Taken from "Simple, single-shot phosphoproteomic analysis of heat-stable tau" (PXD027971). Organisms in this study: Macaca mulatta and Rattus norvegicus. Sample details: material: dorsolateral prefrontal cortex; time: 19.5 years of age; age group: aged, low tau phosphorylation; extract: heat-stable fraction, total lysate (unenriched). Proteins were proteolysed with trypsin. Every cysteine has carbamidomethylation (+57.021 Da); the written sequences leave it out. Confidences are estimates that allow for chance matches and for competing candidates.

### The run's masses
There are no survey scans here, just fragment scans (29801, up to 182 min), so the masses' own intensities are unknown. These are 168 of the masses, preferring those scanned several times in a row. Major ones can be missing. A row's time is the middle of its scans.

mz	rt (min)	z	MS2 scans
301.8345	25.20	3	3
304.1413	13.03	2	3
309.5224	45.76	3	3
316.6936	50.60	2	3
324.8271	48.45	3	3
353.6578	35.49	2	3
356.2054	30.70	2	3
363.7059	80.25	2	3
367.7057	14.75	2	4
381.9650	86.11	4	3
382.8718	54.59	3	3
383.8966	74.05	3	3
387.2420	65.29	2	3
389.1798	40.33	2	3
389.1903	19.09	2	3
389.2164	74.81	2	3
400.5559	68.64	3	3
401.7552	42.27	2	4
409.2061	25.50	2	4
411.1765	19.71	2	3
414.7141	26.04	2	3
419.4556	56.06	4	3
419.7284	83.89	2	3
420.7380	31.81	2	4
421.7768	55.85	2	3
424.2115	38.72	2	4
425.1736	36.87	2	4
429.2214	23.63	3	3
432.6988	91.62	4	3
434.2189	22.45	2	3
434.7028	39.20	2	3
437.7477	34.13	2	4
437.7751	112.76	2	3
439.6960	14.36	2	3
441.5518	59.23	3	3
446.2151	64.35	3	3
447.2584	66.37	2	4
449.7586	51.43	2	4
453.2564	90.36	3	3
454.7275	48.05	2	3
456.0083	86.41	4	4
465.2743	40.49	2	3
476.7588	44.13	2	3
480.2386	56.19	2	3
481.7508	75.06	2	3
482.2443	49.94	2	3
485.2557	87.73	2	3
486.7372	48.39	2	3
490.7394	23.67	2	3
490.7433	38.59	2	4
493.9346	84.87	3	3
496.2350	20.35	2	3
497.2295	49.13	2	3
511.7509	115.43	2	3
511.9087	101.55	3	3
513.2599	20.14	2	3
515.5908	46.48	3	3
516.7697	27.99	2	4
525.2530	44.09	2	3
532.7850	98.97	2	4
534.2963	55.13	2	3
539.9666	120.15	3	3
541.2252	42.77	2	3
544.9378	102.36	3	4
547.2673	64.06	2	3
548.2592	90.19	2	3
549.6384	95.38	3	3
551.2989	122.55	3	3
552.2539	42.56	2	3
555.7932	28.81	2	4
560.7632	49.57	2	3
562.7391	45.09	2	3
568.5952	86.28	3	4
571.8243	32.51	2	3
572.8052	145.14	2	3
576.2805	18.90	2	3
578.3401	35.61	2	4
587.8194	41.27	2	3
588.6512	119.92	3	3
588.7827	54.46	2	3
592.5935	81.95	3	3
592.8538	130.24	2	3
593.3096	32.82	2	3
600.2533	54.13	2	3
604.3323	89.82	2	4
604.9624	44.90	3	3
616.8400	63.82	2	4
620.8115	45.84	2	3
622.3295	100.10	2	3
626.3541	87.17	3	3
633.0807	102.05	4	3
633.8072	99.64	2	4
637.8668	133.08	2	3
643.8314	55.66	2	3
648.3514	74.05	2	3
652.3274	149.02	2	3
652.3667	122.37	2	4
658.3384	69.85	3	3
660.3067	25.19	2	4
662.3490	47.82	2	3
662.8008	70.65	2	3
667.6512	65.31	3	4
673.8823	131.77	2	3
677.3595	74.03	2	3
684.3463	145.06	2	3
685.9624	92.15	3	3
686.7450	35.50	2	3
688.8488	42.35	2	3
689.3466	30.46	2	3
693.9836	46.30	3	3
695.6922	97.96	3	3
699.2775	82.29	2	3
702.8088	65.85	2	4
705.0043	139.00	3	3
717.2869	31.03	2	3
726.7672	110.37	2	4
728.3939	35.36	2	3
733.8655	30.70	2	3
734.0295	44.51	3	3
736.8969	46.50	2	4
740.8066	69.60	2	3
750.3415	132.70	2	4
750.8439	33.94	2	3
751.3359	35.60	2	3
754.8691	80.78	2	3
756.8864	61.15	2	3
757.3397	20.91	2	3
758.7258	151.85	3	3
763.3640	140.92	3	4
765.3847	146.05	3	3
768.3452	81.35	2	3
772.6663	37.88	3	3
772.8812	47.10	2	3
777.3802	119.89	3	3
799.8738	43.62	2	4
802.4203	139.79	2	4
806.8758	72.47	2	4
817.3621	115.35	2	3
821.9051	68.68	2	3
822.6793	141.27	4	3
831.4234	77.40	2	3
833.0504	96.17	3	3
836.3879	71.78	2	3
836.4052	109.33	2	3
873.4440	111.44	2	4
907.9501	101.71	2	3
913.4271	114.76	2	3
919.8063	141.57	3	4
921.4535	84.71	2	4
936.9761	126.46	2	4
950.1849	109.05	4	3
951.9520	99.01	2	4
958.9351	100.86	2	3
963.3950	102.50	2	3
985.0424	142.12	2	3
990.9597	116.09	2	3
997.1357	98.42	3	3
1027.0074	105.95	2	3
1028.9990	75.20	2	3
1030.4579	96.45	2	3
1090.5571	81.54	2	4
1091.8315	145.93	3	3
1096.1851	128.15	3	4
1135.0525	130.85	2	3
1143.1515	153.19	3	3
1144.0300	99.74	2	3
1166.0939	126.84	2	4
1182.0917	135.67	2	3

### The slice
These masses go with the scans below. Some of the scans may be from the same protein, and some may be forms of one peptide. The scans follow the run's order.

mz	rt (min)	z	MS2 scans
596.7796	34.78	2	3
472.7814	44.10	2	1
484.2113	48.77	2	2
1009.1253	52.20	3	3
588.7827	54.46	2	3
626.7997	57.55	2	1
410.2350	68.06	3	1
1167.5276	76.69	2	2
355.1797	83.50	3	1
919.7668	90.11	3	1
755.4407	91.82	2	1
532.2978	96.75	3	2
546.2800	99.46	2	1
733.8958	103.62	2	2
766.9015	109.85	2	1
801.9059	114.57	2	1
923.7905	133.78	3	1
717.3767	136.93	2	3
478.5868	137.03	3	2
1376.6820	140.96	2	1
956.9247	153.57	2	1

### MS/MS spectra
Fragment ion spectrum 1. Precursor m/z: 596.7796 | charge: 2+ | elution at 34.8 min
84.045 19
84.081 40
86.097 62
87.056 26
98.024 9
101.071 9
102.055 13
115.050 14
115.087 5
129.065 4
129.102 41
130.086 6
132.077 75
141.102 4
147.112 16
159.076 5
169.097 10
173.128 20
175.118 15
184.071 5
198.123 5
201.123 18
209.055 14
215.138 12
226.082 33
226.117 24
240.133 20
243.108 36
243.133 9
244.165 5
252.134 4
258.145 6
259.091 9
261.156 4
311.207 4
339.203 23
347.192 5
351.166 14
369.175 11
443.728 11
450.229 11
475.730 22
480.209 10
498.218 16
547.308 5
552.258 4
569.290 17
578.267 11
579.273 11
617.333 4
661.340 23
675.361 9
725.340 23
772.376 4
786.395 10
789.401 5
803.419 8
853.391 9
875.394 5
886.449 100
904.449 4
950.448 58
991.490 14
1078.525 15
Top candidate: NQPQFQQM[Oxidation]R
Assignment confidence: high
Fragment ions: 886.449 y7-CH4SO; 950.448 y7; 243.108 b2; 226.082 b2-NH3; 87.056 a1; 661.340 y5-CH4SO; 725.340 y5; 475.730 y7 2+; 84.045 imm. Q-NH3; 1078.525 y8; 175.118 y1; 443.728 y7-CH4SO 2+; 578.267 y4; 853.391 y6; 101.071 imm. Q; 789.401 y6-CH4SO

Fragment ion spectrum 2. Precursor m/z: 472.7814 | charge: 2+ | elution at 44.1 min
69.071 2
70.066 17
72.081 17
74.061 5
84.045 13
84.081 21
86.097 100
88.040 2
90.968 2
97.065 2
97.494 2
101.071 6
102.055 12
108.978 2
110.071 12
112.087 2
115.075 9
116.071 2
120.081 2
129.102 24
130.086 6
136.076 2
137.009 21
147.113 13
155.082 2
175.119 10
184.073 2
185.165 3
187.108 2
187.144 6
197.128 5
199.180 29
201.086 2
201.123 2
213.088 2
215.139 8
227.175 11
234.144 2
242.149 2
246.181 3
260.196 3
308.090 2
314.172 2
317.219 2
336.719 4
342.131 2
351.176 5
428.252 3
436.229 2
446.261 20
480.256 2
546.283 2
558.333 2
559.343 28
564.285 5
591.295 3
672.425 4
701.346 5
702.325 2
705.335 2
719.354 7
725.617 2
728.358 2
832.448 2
Top candidate: unknown

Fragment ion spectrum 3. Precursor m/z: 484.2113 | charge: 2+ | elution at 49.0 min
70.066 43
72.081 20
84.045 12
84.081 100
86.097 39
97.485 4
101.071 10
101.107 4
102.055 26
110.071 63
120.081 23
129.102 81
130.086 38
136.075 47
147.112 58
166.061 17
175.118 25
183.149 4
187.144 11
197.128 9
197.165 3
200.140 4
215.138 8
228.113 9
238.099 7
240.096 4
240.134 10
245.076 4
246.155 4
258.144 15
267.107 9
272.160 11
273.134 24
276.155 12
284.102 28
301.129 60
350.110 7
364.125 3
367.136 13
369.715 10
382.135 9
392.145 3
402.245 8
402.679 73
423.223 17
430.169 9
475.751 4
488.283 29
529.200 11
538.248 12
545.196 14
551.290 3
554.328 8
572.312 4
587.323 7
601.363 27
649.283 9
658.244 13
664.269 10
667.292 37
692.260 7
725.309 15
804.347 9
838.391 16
Top candidate: YHEDFEK
Assignment confidence: high
Fragment ions: 84.081 imm. K-NH3; 129.102 y1-H2O; 402.679 y6 2+; 110.071 imm. H; 301.129 b2; 147.112 y1; 136.075 imm. Y; 130.086 y1-NH3; 667.292 y5; 102.055 imm. E; 273.134 a2; 120.081 imm. F; 423.223 y3; 258.144 y2-H2O; 545.196 b4; 84.045 imm. E-H2O; 538.248 y4; 276.155 y2; 529.200 internal HEDF; 664.269 a5; 382.135 internal HED; 649.283 y5-H2O; 804.347 y6; 267.107 internal HE; 430.169 b3; 692.260 b5; 245.076 internal ED; 101.107 imm. K; 392.145 internal EDF; 364.125 internal HED-H2O

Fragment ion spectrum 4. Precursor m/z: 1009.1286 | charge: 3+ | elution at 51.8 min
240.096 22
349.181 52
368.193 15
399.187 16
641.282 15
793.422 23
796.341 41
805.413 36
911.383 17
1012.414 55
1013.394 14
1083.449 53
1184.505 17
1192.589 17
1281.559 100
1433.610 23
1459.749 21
Top candidate: QEKPAEKPAETPVATS[Phospho]PTATDSTSGDSSR
Assignment confidence: medium
Close rivals: QEKPAEKPAET[Phospho]PVATSPTATDSTSGDSSR [very low]
Fragment ions for the first candidate: 1281.559 y13; 1012.414 y10; 1083.449 y11; 349.181 y3; 796.341 y8; 793.422 b7-H2O; 240.096 b2-H2O; 1459.749 b14-NH3; 1192.589 b11-NH3; 911.383 y9; 1184.505 y12; 399.187 internal PAET; 368.193 b3-H2O; 641.282 y13 2+

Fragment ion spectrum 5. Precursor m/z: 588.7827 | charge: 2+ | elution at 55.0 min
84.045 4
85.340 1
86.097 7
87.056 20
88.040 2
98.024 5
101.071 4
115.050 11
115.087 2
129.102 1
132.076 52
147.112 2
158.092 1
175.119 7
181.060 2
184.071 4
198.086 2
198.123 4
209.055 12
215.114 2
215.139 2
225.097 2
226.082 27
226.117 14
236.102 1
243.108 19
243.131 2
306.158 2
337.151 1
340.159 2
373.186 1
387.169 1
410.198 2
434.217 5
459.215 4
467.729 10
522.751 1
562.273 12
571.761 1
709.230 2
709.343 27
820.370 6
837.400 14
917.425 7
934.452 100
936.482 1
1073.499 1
Against scan 1, the neutral mass is about 15.99 Da lighter. Shared peaks include scan 1's b2 and y1. Moved by the same mass, divided by the ion's charge: scan 1's y4 to 562.273, y5 to 709.343, y6 to 837.400, y7 to 934.452, y7 2+ to 467.729.
Top candidate: NQPQFQQMR
Assignment confidence: high
Fragment ions: 934.452 y7; 709.343 y5; 226.082 b2-NH3; 87.056 a1; 243.108 b2; 837.400 y6; 226.117 internal QP; 562.273 y4; 467.729 y7 2+; 175.119 y1; 917.425 y7-NH3; 820.370 y6-NH3; 434.217 y3; 459.215 y7-NH3 2+; 198.123 internal QP-CO; 84.045 imm. Q-NH3; 101.071 imm. Q; 215.114 a2; 306.158 y2; 340.159 b3; 225.097 b2-H2O; 373.186 internal PQF; 158.092 y1-NH3

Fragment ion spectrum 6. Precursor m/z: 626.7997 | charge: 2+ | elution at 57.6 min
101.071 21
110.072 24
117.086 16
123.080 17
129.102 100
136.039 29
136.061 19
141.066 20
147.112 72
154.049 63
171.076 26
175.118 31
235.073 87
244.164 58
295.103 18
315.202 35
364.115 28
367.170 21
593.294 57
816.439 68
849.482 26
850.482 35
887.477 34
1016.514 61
Top candidate: SM[Oxidation]EASVDLSAPK selected as M+2
Assignment confidence: fairly high
Fragment ions: 129.102 y1-H2O; 235.073 b2; 147.112 y1; 816.439 y8; 1016.514 y10; 244.164 y2; 315.202 y3; 887.477 y9; 364.115 b3; 171.076 b2-CH4SO

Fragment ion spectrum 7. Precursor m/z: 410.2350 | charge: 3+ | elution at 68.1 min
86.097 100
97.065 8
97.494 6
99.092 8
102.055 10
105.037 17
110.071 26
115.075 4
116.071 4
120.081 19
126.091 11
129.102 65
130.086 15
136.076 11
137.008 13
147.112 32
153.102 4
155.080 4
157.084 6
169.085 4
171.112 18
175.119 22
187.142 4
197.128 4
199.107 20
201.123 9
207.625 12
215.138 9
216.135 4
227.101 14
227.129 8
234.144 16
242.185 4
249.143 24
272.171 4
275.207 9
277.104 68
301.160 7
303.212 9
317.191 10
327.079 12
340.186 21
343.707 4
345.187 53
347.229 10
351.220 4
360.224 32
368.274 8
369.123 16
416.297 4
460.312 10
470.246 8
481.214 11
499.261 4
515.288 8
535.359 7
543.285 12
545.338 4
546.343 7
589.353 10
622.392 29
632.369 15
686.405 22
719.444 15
Top candidate: RSTPTPELISK
Assignment confidence: high
Fragment ions: 86.097 imm. L/I; 129.102 y1-H2O; 345.187 b3; 147.112 y1; 686.405 y6; 340.186 internal PEL; 234.144 y2; 130.086 y1-NH3; 543.285 b5; 317.191 a3; 102.055 imm. E; 589.353 y5; 460.312 y4; 347.229 y3; 515.288 a5; 343.707 y6 2+; 216.135 y2-H2O

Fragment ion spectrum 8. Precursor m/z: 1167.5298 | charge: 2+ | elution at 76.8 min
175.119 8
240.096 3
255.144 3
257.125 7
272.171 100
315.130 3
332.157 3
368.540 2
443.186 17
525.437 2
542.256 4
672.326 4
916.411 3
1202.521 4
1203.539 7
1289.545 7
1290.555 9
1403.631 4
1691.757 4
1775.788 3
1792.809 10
Top candidate: DAQQVTSNSLSGTQEDGLDDPR selected as M+1
Assignment confidence: fairly high
Fragment ions: 272.171 y2; 443.186 b4; 1290.555 y12 isotope; 175.119 y1; 257.125 internal QQ; 1289.545 y12; 542.256 b5; 672.326 y6; 1202.521 y11; 255.144 y2-NH3; 916.411 y8; 315.130 b3

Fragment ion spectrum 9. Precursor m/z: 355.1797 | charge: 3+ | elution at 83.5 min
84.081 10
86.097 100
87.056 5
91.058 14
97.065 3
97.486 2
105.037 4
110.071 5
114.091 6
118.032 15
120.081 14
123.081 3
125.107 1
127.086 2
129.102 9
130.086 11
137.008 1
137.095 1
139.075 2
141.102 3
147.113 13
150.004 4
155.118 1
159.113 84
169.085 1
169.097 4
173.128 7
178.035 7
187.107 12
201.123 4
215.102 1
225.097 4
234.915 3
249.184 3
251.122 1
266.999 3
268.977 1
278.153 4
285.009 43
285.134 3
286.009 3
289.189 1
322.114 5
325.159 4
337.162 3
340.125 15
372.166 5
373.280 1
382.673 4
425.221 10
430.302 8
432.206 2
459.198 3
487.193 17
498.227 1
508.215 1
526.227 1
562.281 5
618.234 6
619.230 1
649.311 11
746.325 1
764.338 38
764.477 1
Top candidate: LSVDSHFMK
Assignment confidence: high
Fragment ions: 86.097 imm. L/I; 159.113 internal SV-CO; 764.338 y6; 487.193 internal DSHF; 340.125 internal DSH; 120.081 imm. F; 147.113 y1; 187.107 internal SV; 649.311 y5; 130.086 y1-NH3; 425.221 y3; 84.081 imm. K-NH3; 129.102 y1-H2O; 173.128 a2; 562.281 y4; 322.114 internal DSH-H2O; 110.071 imm. H; 372.166 internal SHF; 169.097 internal SV-H2O; 382.673 y6 2+; 278.153 y2; 201.123 b2; 225.097 internal SH; 325.159 y5 2+; 285.134 internal HF; 432.206 y7 2+; 746.325 y6-H2O; 215.102 internal VD

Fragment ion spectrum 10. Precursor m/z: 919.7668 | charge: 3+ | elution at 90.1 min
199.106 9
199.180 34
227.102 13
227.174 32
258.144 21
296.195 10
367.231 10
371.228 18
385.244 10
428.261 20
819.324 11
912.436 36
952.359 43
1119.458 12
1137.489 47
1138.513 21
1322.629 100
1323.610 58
Top candidate: LLSAVPEEGDATHDPSPEPEEEPGVR
Assignment confidence: low
Fragment ions: 1322.629 y12; 1137.489 y21 2+; 912.436 y8; 199.180 a2; 227.174 b2; 258.144 internal SAV; 428.261 y4; 371.228 internal LSAV; 227.102 internal PE; 367.231 b4-H2O; 296.195 b3-H2O; 385.244 b4; 199.106 internal PE-CO

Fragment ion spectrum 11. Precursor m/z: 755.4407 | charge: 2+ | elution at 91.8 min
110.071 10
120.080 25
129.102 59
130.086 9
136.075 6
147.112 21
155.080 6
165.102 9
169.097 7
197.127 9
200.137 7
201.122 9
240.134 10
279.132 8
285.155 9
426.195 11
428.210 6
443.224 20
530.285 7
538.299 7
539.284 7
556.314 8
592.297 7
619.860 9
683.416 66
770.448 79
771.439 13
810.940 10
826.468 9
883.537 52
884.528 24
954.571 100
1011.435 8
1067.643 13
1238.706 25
Top candidate: ASIGNIALSPSPVRK
Assignment confidence: high
Fragment ions: 954.571 y9; 770.448 y7; 683.416 y6; 129.102 y1-H2O; 883.537 y8; 1238.706 y12; 147.112 y1; 443.224 b5; 1067.643 y10; 426.195 b5-NH3; 201.122 internal SI; 619.860 y12 2+; 197.127 internal PV; 285.155 internal IGN; 130.086 y1-NH3; 556.314 b6; 538.299 b6-H2O; 539.284 b6-NH3

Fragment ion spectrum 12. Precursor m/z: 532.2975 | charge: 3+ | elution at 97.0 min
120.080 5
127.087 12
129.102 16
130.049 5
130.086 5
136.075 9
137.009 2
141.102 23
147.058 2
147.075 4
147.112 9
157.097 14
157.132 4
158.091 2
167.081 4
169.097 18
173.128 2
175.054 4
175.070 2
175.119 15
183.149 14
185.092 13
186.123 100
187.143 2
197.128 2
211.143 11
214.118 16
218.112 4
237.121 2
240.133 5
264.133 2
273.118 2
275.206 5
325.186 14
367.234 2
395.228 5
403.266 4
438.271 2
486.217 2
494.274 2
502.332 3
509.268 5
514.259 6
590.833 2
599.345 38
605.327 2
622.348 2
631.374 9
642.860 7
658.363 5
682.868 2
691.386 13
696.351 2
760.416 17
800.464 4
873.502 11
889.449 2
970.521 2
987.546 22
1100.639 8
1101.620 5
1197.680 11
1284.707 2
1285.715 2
Top candidate: NVPSPLNLEEVQKK
Assignment confidence: high
Fragment ions: 186.123 a2; 599.345 y10 2+; 987.546 y8; 760.416 y6; 129.102 y1-H2O; 214.118 b2; 183.149 internal PL-CO; 157.097 internal PS-CO; 325.186 internal PLN; 691.386 y12 2+; 185.092 internal PS; 1197.680 y10; 873.502 y7; 211.143 internal PL; 147.112 y1; 631.374 y5; 1100.639 y9; 642.860 y11 2+; 509.268 internal PSPLN; 130.086 y1-NH3; 275.206 y2; 395.228 internal PSPL; 167.081 internal PS-H2O; 403.266 y3; 502.332 y4; 590.833 y10-NH3 2+; 970.521 y8-NH3; 197.128 internal VP; 494.274 y8 2+; 696.351 internal PLNLEE; 438.271 internal PLNL; 1285.715 y11 isotope; 1284.707 y11; 682.868 y12-NH3 2+; 486.217 internal NLEE

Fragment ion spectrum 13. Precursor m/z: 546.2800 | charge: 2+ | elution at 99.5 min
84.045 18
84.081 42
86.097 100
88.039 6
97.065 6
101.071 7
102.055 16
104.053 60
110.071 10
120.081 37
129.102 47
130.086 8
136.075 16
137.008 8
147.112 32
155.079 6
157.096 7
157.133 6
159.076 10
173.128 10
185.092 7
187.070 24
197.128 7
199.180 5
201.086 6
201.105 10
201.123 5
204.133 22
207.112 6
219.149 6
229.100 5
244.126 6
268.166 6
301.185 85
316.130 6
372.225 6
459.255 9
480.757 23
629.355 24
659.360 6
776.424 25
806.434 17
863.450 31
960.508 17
Top candidate: MPSFGLSAPGK
Assignment confidence: high
Fragment ions: 86.097 imm. L/I; 301.185 y3; 104.053 imm. M; 129.102 y1-H2O; 84.081 imm. K-NH3; 120.081 imm. F; 147.112 y1; 863.450 y9; 776.424 y8; 629.355 y7; 480.757 y10 2+; 204.133 y2; 960.508 y10; 159.076 internal SA; 173.128 internal LS-CO; 201.105 a2; 459.255 y5; 130.086 y1-NH3; 185.092 internal PS; 157.096 internal PS-CO; 372.225 y4; 316.130 b3; 229.100 b2; 201.123 internal LS

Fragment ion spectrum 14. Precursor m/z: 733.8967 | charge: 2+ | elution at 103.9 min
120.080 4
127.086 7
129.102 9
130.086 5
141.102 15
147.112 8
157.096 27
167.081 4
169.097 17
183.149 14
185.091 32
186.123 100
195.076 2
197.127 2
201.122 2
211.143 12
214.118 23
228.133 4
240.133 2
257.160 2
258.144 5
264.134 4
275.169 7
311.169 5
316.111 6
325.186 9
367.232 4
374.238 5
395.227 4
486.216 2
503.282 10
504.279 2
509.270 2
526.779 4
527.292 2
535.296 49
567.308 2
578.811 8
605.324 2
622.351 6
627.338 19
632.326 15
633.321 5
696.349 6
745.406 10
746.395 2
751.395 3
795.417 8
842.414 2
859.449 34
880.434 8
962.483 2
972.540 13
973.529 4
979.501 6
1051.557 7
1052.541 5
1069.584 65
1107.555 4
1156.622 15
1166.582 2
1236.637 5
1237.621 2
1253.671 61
Against scan 12, this peptide measures about 128.09 Da lighter. Shared peaks include that scan's b2 and y1. Moved by the same mass: that scan's y3 to 275.169 (y2 here), y4 to 374.238 (y3 here), y5 to 503.282 (y4 here), y6 to 632.326 (y5 here), y7 to 745.406 (y6 here).
Top candidate: NVPSPLNLEEVQK
Assignment confidence: high
Fragment ions: 186.123 a2; 1069.584 y9; 1253.671 y11; 535.296 y9 2+; 859.449 y7; 185.091 internal PS; 157.096 internal PS-CO; 214.118 b2; 627.338 y11 2+; 1156.622 y10; 632.326 y5; 183.149 internal PL-CO; 972.540 y8; 211.143 internal PL; 745.406 y6; 503.282 y4; 325.186 internal PLN; 129.102 y1-H2O; 578.811 y10 2+; 147.112 y1; 275.169 y2; 622.351 internal PSPLNL; 696.349 internal PLNLEE; 130.086 y1-NH3; 258.144 y2-NH3; 1236.637 y11-NH3; 311.169 b3; 374.238 y3; 167.081 internal PS-H2O; 228.133 internal LN; 395.227 internal PSPL; 526.779 y9-NH3 2+; 842.414 y7-NH3; 486.216 internal NLEE; 509.270 internal PSPLN; 197.127 internal VP; 257.160 y2-H2O; 567.308 internal PLNLE

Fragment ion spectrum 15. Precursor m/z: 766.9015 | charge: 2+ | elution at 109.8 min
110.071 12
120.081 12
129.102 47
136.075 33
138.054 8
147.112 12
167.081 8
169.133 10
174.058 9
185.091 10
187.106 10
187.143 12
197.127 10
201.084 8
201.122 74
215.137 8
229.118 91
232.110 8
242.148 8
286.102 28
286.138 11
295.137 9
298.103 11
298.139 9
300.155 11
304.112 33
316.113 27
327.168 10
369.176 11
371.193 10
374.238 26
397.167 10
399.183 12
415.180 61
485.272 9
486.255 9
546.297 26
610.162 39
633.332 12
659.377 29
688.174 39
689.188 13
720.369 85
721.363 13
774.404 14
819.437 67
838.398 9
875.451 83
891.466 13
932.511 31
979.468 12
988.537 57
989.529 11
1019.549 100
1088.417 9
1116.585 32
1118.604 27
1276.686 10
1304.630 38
Top candidate: VEADVSLVSMQGGLK
Assignment confidence: high
Fragment ions: 1019.549 y10; 229.118 b2; 720.369 y7; 201.122 a2; 819.437 y8; 415.180 b4; 129.102 y1-H2O; 932.511 y9; 1118.604 y11; 316.113 internal EAD; 374.238 y4; 147.112 y1; 633.332 y6; 286.138 internal ADV; 300.155 b3; 298.103 internal EAD-H2O; 187.106 internal VS; 397.167 b4-H2O; 485.272 y5-NH3; 201.084 internal EA
Probable second peptide in the scan: SDTLQITDLGVSGAR (2+), giving 304.112 b3; 546.297 y6; 659.377 y7; 774.404 y8; 875.451 y9; 988.537 y10

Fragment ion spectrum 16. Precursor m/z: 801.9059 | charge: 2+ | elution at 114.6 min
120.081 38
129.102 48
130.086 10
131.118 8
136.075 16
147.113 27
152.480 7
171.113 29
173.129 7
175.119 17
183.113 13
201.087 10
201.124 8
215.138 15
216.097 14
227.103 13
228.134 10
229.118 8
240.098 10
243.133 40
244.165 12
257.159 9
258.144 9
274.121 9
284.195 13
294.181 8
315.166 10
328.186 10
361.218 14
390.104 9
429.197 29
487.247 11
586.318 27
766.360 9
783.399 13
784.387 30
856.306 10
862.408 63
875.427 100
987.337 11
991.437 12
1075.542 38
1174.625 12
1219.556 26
Top candidate: LEADVSLPSMQGDLK
Assignment confidence: fairly high
Fragment ions: 875.427 y8; 129.102 y1-H2O; 243.133 b2; 1075.542 y10; 429.197 b4; 147.113 y1; 215.138 a2; 130.086 y1-NH3
Probable second peptide in the scan: AVLVDLEPGTMDSVR (2+), giving 171.113 b2; 175.119 y1; 284.195 b3; 361.218 y3; 862.408 y8; 1219.556 y11

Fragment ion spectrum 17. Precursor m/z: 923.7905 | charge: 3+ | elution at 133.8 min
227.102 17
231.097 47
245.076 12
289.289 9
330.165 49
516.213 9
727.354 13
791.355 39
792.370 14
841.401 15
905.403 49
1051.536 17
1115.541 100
Top candidate: TEVLLDQPEIWGSGQPINPSM[Oxidation]ESPK selected as M+1
Assignment confidence: low
Close rivals: TEVLLDQPEIWGSGQPINP[Oxidation]SMESPK selected as M+1 [very low]; TEVLLDQPEIWGSGQPINPSMESP[Oxidation]K selected as M+1 [very low]
Fragment ions for the first candidate: 1115.541 y10; 330.165 b3; 905.403 y8; 231.097 b2; 791.355 y7; 1051.536 y10-CH4SO; 227.102 internal PE; 841.401 y8-CH4SO; 727.354 y7-CH4SO

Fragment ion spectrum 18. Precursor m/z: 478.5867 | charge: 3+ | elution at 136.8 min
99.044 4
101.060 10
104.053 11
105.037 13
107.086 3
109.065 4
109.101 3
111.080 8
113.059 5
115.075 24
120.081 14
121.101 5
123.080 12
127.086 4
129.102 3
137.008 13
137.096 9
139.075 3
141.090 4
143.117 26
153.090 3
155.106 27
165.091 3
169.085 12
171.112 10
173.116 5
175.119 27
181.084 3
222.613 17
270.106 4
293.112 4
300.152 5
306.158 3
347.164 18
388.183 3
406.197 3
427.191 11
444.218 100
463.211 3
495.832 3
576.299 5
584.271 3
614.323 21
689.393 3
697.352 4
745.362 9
Top candidate: AVEYLLMGIPGDR
Assignment confidence: high
Fragment ions: 444.218 y4; 175.119 y1; 143.117 a2; 614.323 y6; 347.164 y3; 222.613 y4 2+; 427.191 y4-NH3; 104.053 imm. M; 171.112 b2; 745.362 y7; 300.152 b3; 576.299 b5; 293.112 internal EY; 270.106 internal PGD; 388.183 internal EYL-H2O; 463.211 b4; 406.197 internal EYL

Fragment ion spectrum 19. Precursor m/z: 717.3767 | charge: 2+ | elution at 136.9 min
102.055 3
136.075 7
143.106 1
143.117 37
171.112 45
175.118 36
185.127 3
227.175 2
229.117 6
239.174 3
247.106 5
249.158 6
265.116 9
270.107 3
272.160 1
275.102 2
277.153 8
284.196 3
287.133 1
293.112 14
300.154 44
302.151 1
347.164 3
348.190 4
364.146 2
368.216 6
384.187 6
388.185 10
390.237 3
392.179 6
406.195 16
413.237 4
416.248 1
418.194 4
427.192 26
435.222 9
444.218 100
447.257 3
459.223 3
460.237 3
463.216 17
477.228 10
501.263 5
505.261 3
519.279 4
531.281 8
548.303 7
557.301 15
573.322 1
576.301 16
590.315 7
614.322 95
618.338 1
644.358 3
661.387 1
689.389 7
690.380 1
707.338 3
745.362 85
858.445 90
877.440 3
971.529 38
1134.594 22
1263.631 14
The same neutral mass as scan 18, in a different charge state and at about the same time. Recurring here: scan 18's b3, b4, b5, y1, y3, y4, y6 and y7.
Top candidate: AVEYLLMGIPGDR
Assignment confidence: high
Fragment ions: 444.218 y4; 614.322 y6; 858.445 y8; 745.362 y7; 171.112 b2; 300.154 b3; 971.529 y9; 143.117 a2; 175.118 y1; 427.192 y4-NH3; 1134.594 y10; 463.216 b4; 576.301 b5; 406.195 internal EYL; 557.301 y5; 1263.631 y11; 293.112 internal EY; 388.185 internal EYL-H2O; 435.222 a4; 265.116 internal EY-CO; 277.153 internal YL; 136.075 imm. Y; 548.303 a5; 689.389 b6; 249.158 internal YL-CO; 392.179 internal VEY; 229.117 internal VE; 519.279 internal EYLL; 390.237 internal YLL; 347.164 y3; 102.055 imm. E; 877.440 b8; 505.261 internal VEYL; 270.107 internal PGD; 227.175 internal LL; 275.102 internal EY-H2O; 302.151 internal LMG; 661.387 a6; 272.160 a3

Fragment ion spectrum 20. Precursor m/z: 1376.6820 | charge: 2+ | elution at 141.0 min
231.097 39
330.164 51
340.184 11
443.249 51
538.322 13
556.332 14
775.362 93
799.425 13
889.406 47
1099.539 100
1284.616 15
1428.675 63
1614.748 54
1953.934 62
Top candidate: TEVLLDQPEIWGSGQPINPSMESPK
Assignment confidence: fairly high
Fragment ions: 1099.539 y10; 775.362 y7; 1428.675 y14; 1953.934 y18; 1614.748 y15; 443.249 b4; 330.164 b3; 889.406 y8; 231.097 b2; 1284.616 y12; 556.332 b5; 538.322 b5-H2O; 340.184 internal PEI

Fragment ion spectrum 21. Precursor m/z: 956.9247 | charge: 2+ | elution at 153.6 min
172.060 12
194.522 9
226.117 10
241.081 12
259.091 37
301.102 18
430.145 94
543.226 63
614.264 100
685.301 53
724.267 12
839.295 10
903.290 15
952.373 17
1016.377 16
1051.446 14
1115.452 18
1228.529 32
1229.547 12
Top candidate: unidentified

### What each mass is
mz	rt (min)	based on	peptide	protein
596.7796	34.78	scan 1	NQPQFQQM[Oxidation]R	RAD23B
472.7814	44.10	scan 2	unassigned	-
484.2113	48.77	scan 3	YHEDFEK	NEBL
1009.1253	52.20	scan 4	QEKPAEKPAETPVATS[Phospho]PTATDSTSGDSSR (site uncertain)	RAD23B
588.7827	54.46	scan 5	NQPQFQQMR	RAD23B
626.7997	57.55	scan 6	SM[Oxidation]EASVDLSAPK selected as M+2	AHNAK2
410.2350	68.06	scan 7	RSTPTPELISK	SGIP1
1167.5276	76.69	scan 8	DAQQVTSNSLSGTQEDGLDDPR selected as M+1	LRPAP1
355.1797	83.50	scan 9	LSVDSHFMK	Acyl carrier protein (G7NQ15)
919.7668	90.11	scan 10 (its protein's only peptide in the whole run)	LLSAVPEEGDATHDPSPEPEEEPGVR (uncertain)	PSD2, if the peptide is right (rests on one peptide)
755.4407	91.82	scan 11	ASIGNIALSPSPVRK	SGIP1
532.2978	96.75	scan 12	NVPSPLNLEEVQKK	SGIP1
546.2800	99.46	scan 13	MPSFGLSAPGK	AHNAK2
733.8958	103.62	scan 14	NVPSPLNLEEVQK	SGIP1
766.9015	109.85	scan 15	VEADVSLVSMQGGLK	AHNAK2
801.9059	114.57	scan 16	LEADVSLPSMQGDLK	AHNAK2
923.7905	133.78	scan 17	TEVLLDQPEIWGSGQPINPSM[Oxidation]ESPK selected as M+1 (only a guess)	SGIP1, if the peptide is right
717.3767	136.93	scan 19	AVEYLLMGIPGDR	RAD23B
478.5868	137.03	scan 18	AVEYLLMGIPGDR	RAD23B
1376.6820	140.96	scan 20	TEVLLDQPEIWGSGQPINPSMESPK	SGIP1
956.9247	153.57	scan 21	unassigned	-

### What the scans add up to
- Scans 1, 4, 5, 18 and 19: 3 peptides of UV excision repair protein RAD23 (RAD23B, H9YX93). These scans cover residues 145-173, 221-233 and 281-289 of its 409 residues.
- Scans 6, 13, 15 and 16: 4 peptides of AHNAK nucleoprotein 2 (AHNAK2, A0A5F7ZVU6). These scans cover residues 1251-1265, 2360-2382 and 4656-4670 of its 5953 residues.
- Scans 7, 11, 12, 14 and 20: 5 peptides of SH3-containing GRB2-like protein 3-interacting protein 1 (SGIP1, F7HM60). These scans cover residues 141-155, 178-188, 214-238 and 369-382 of its 828 residues. Scan 17 may belong here too.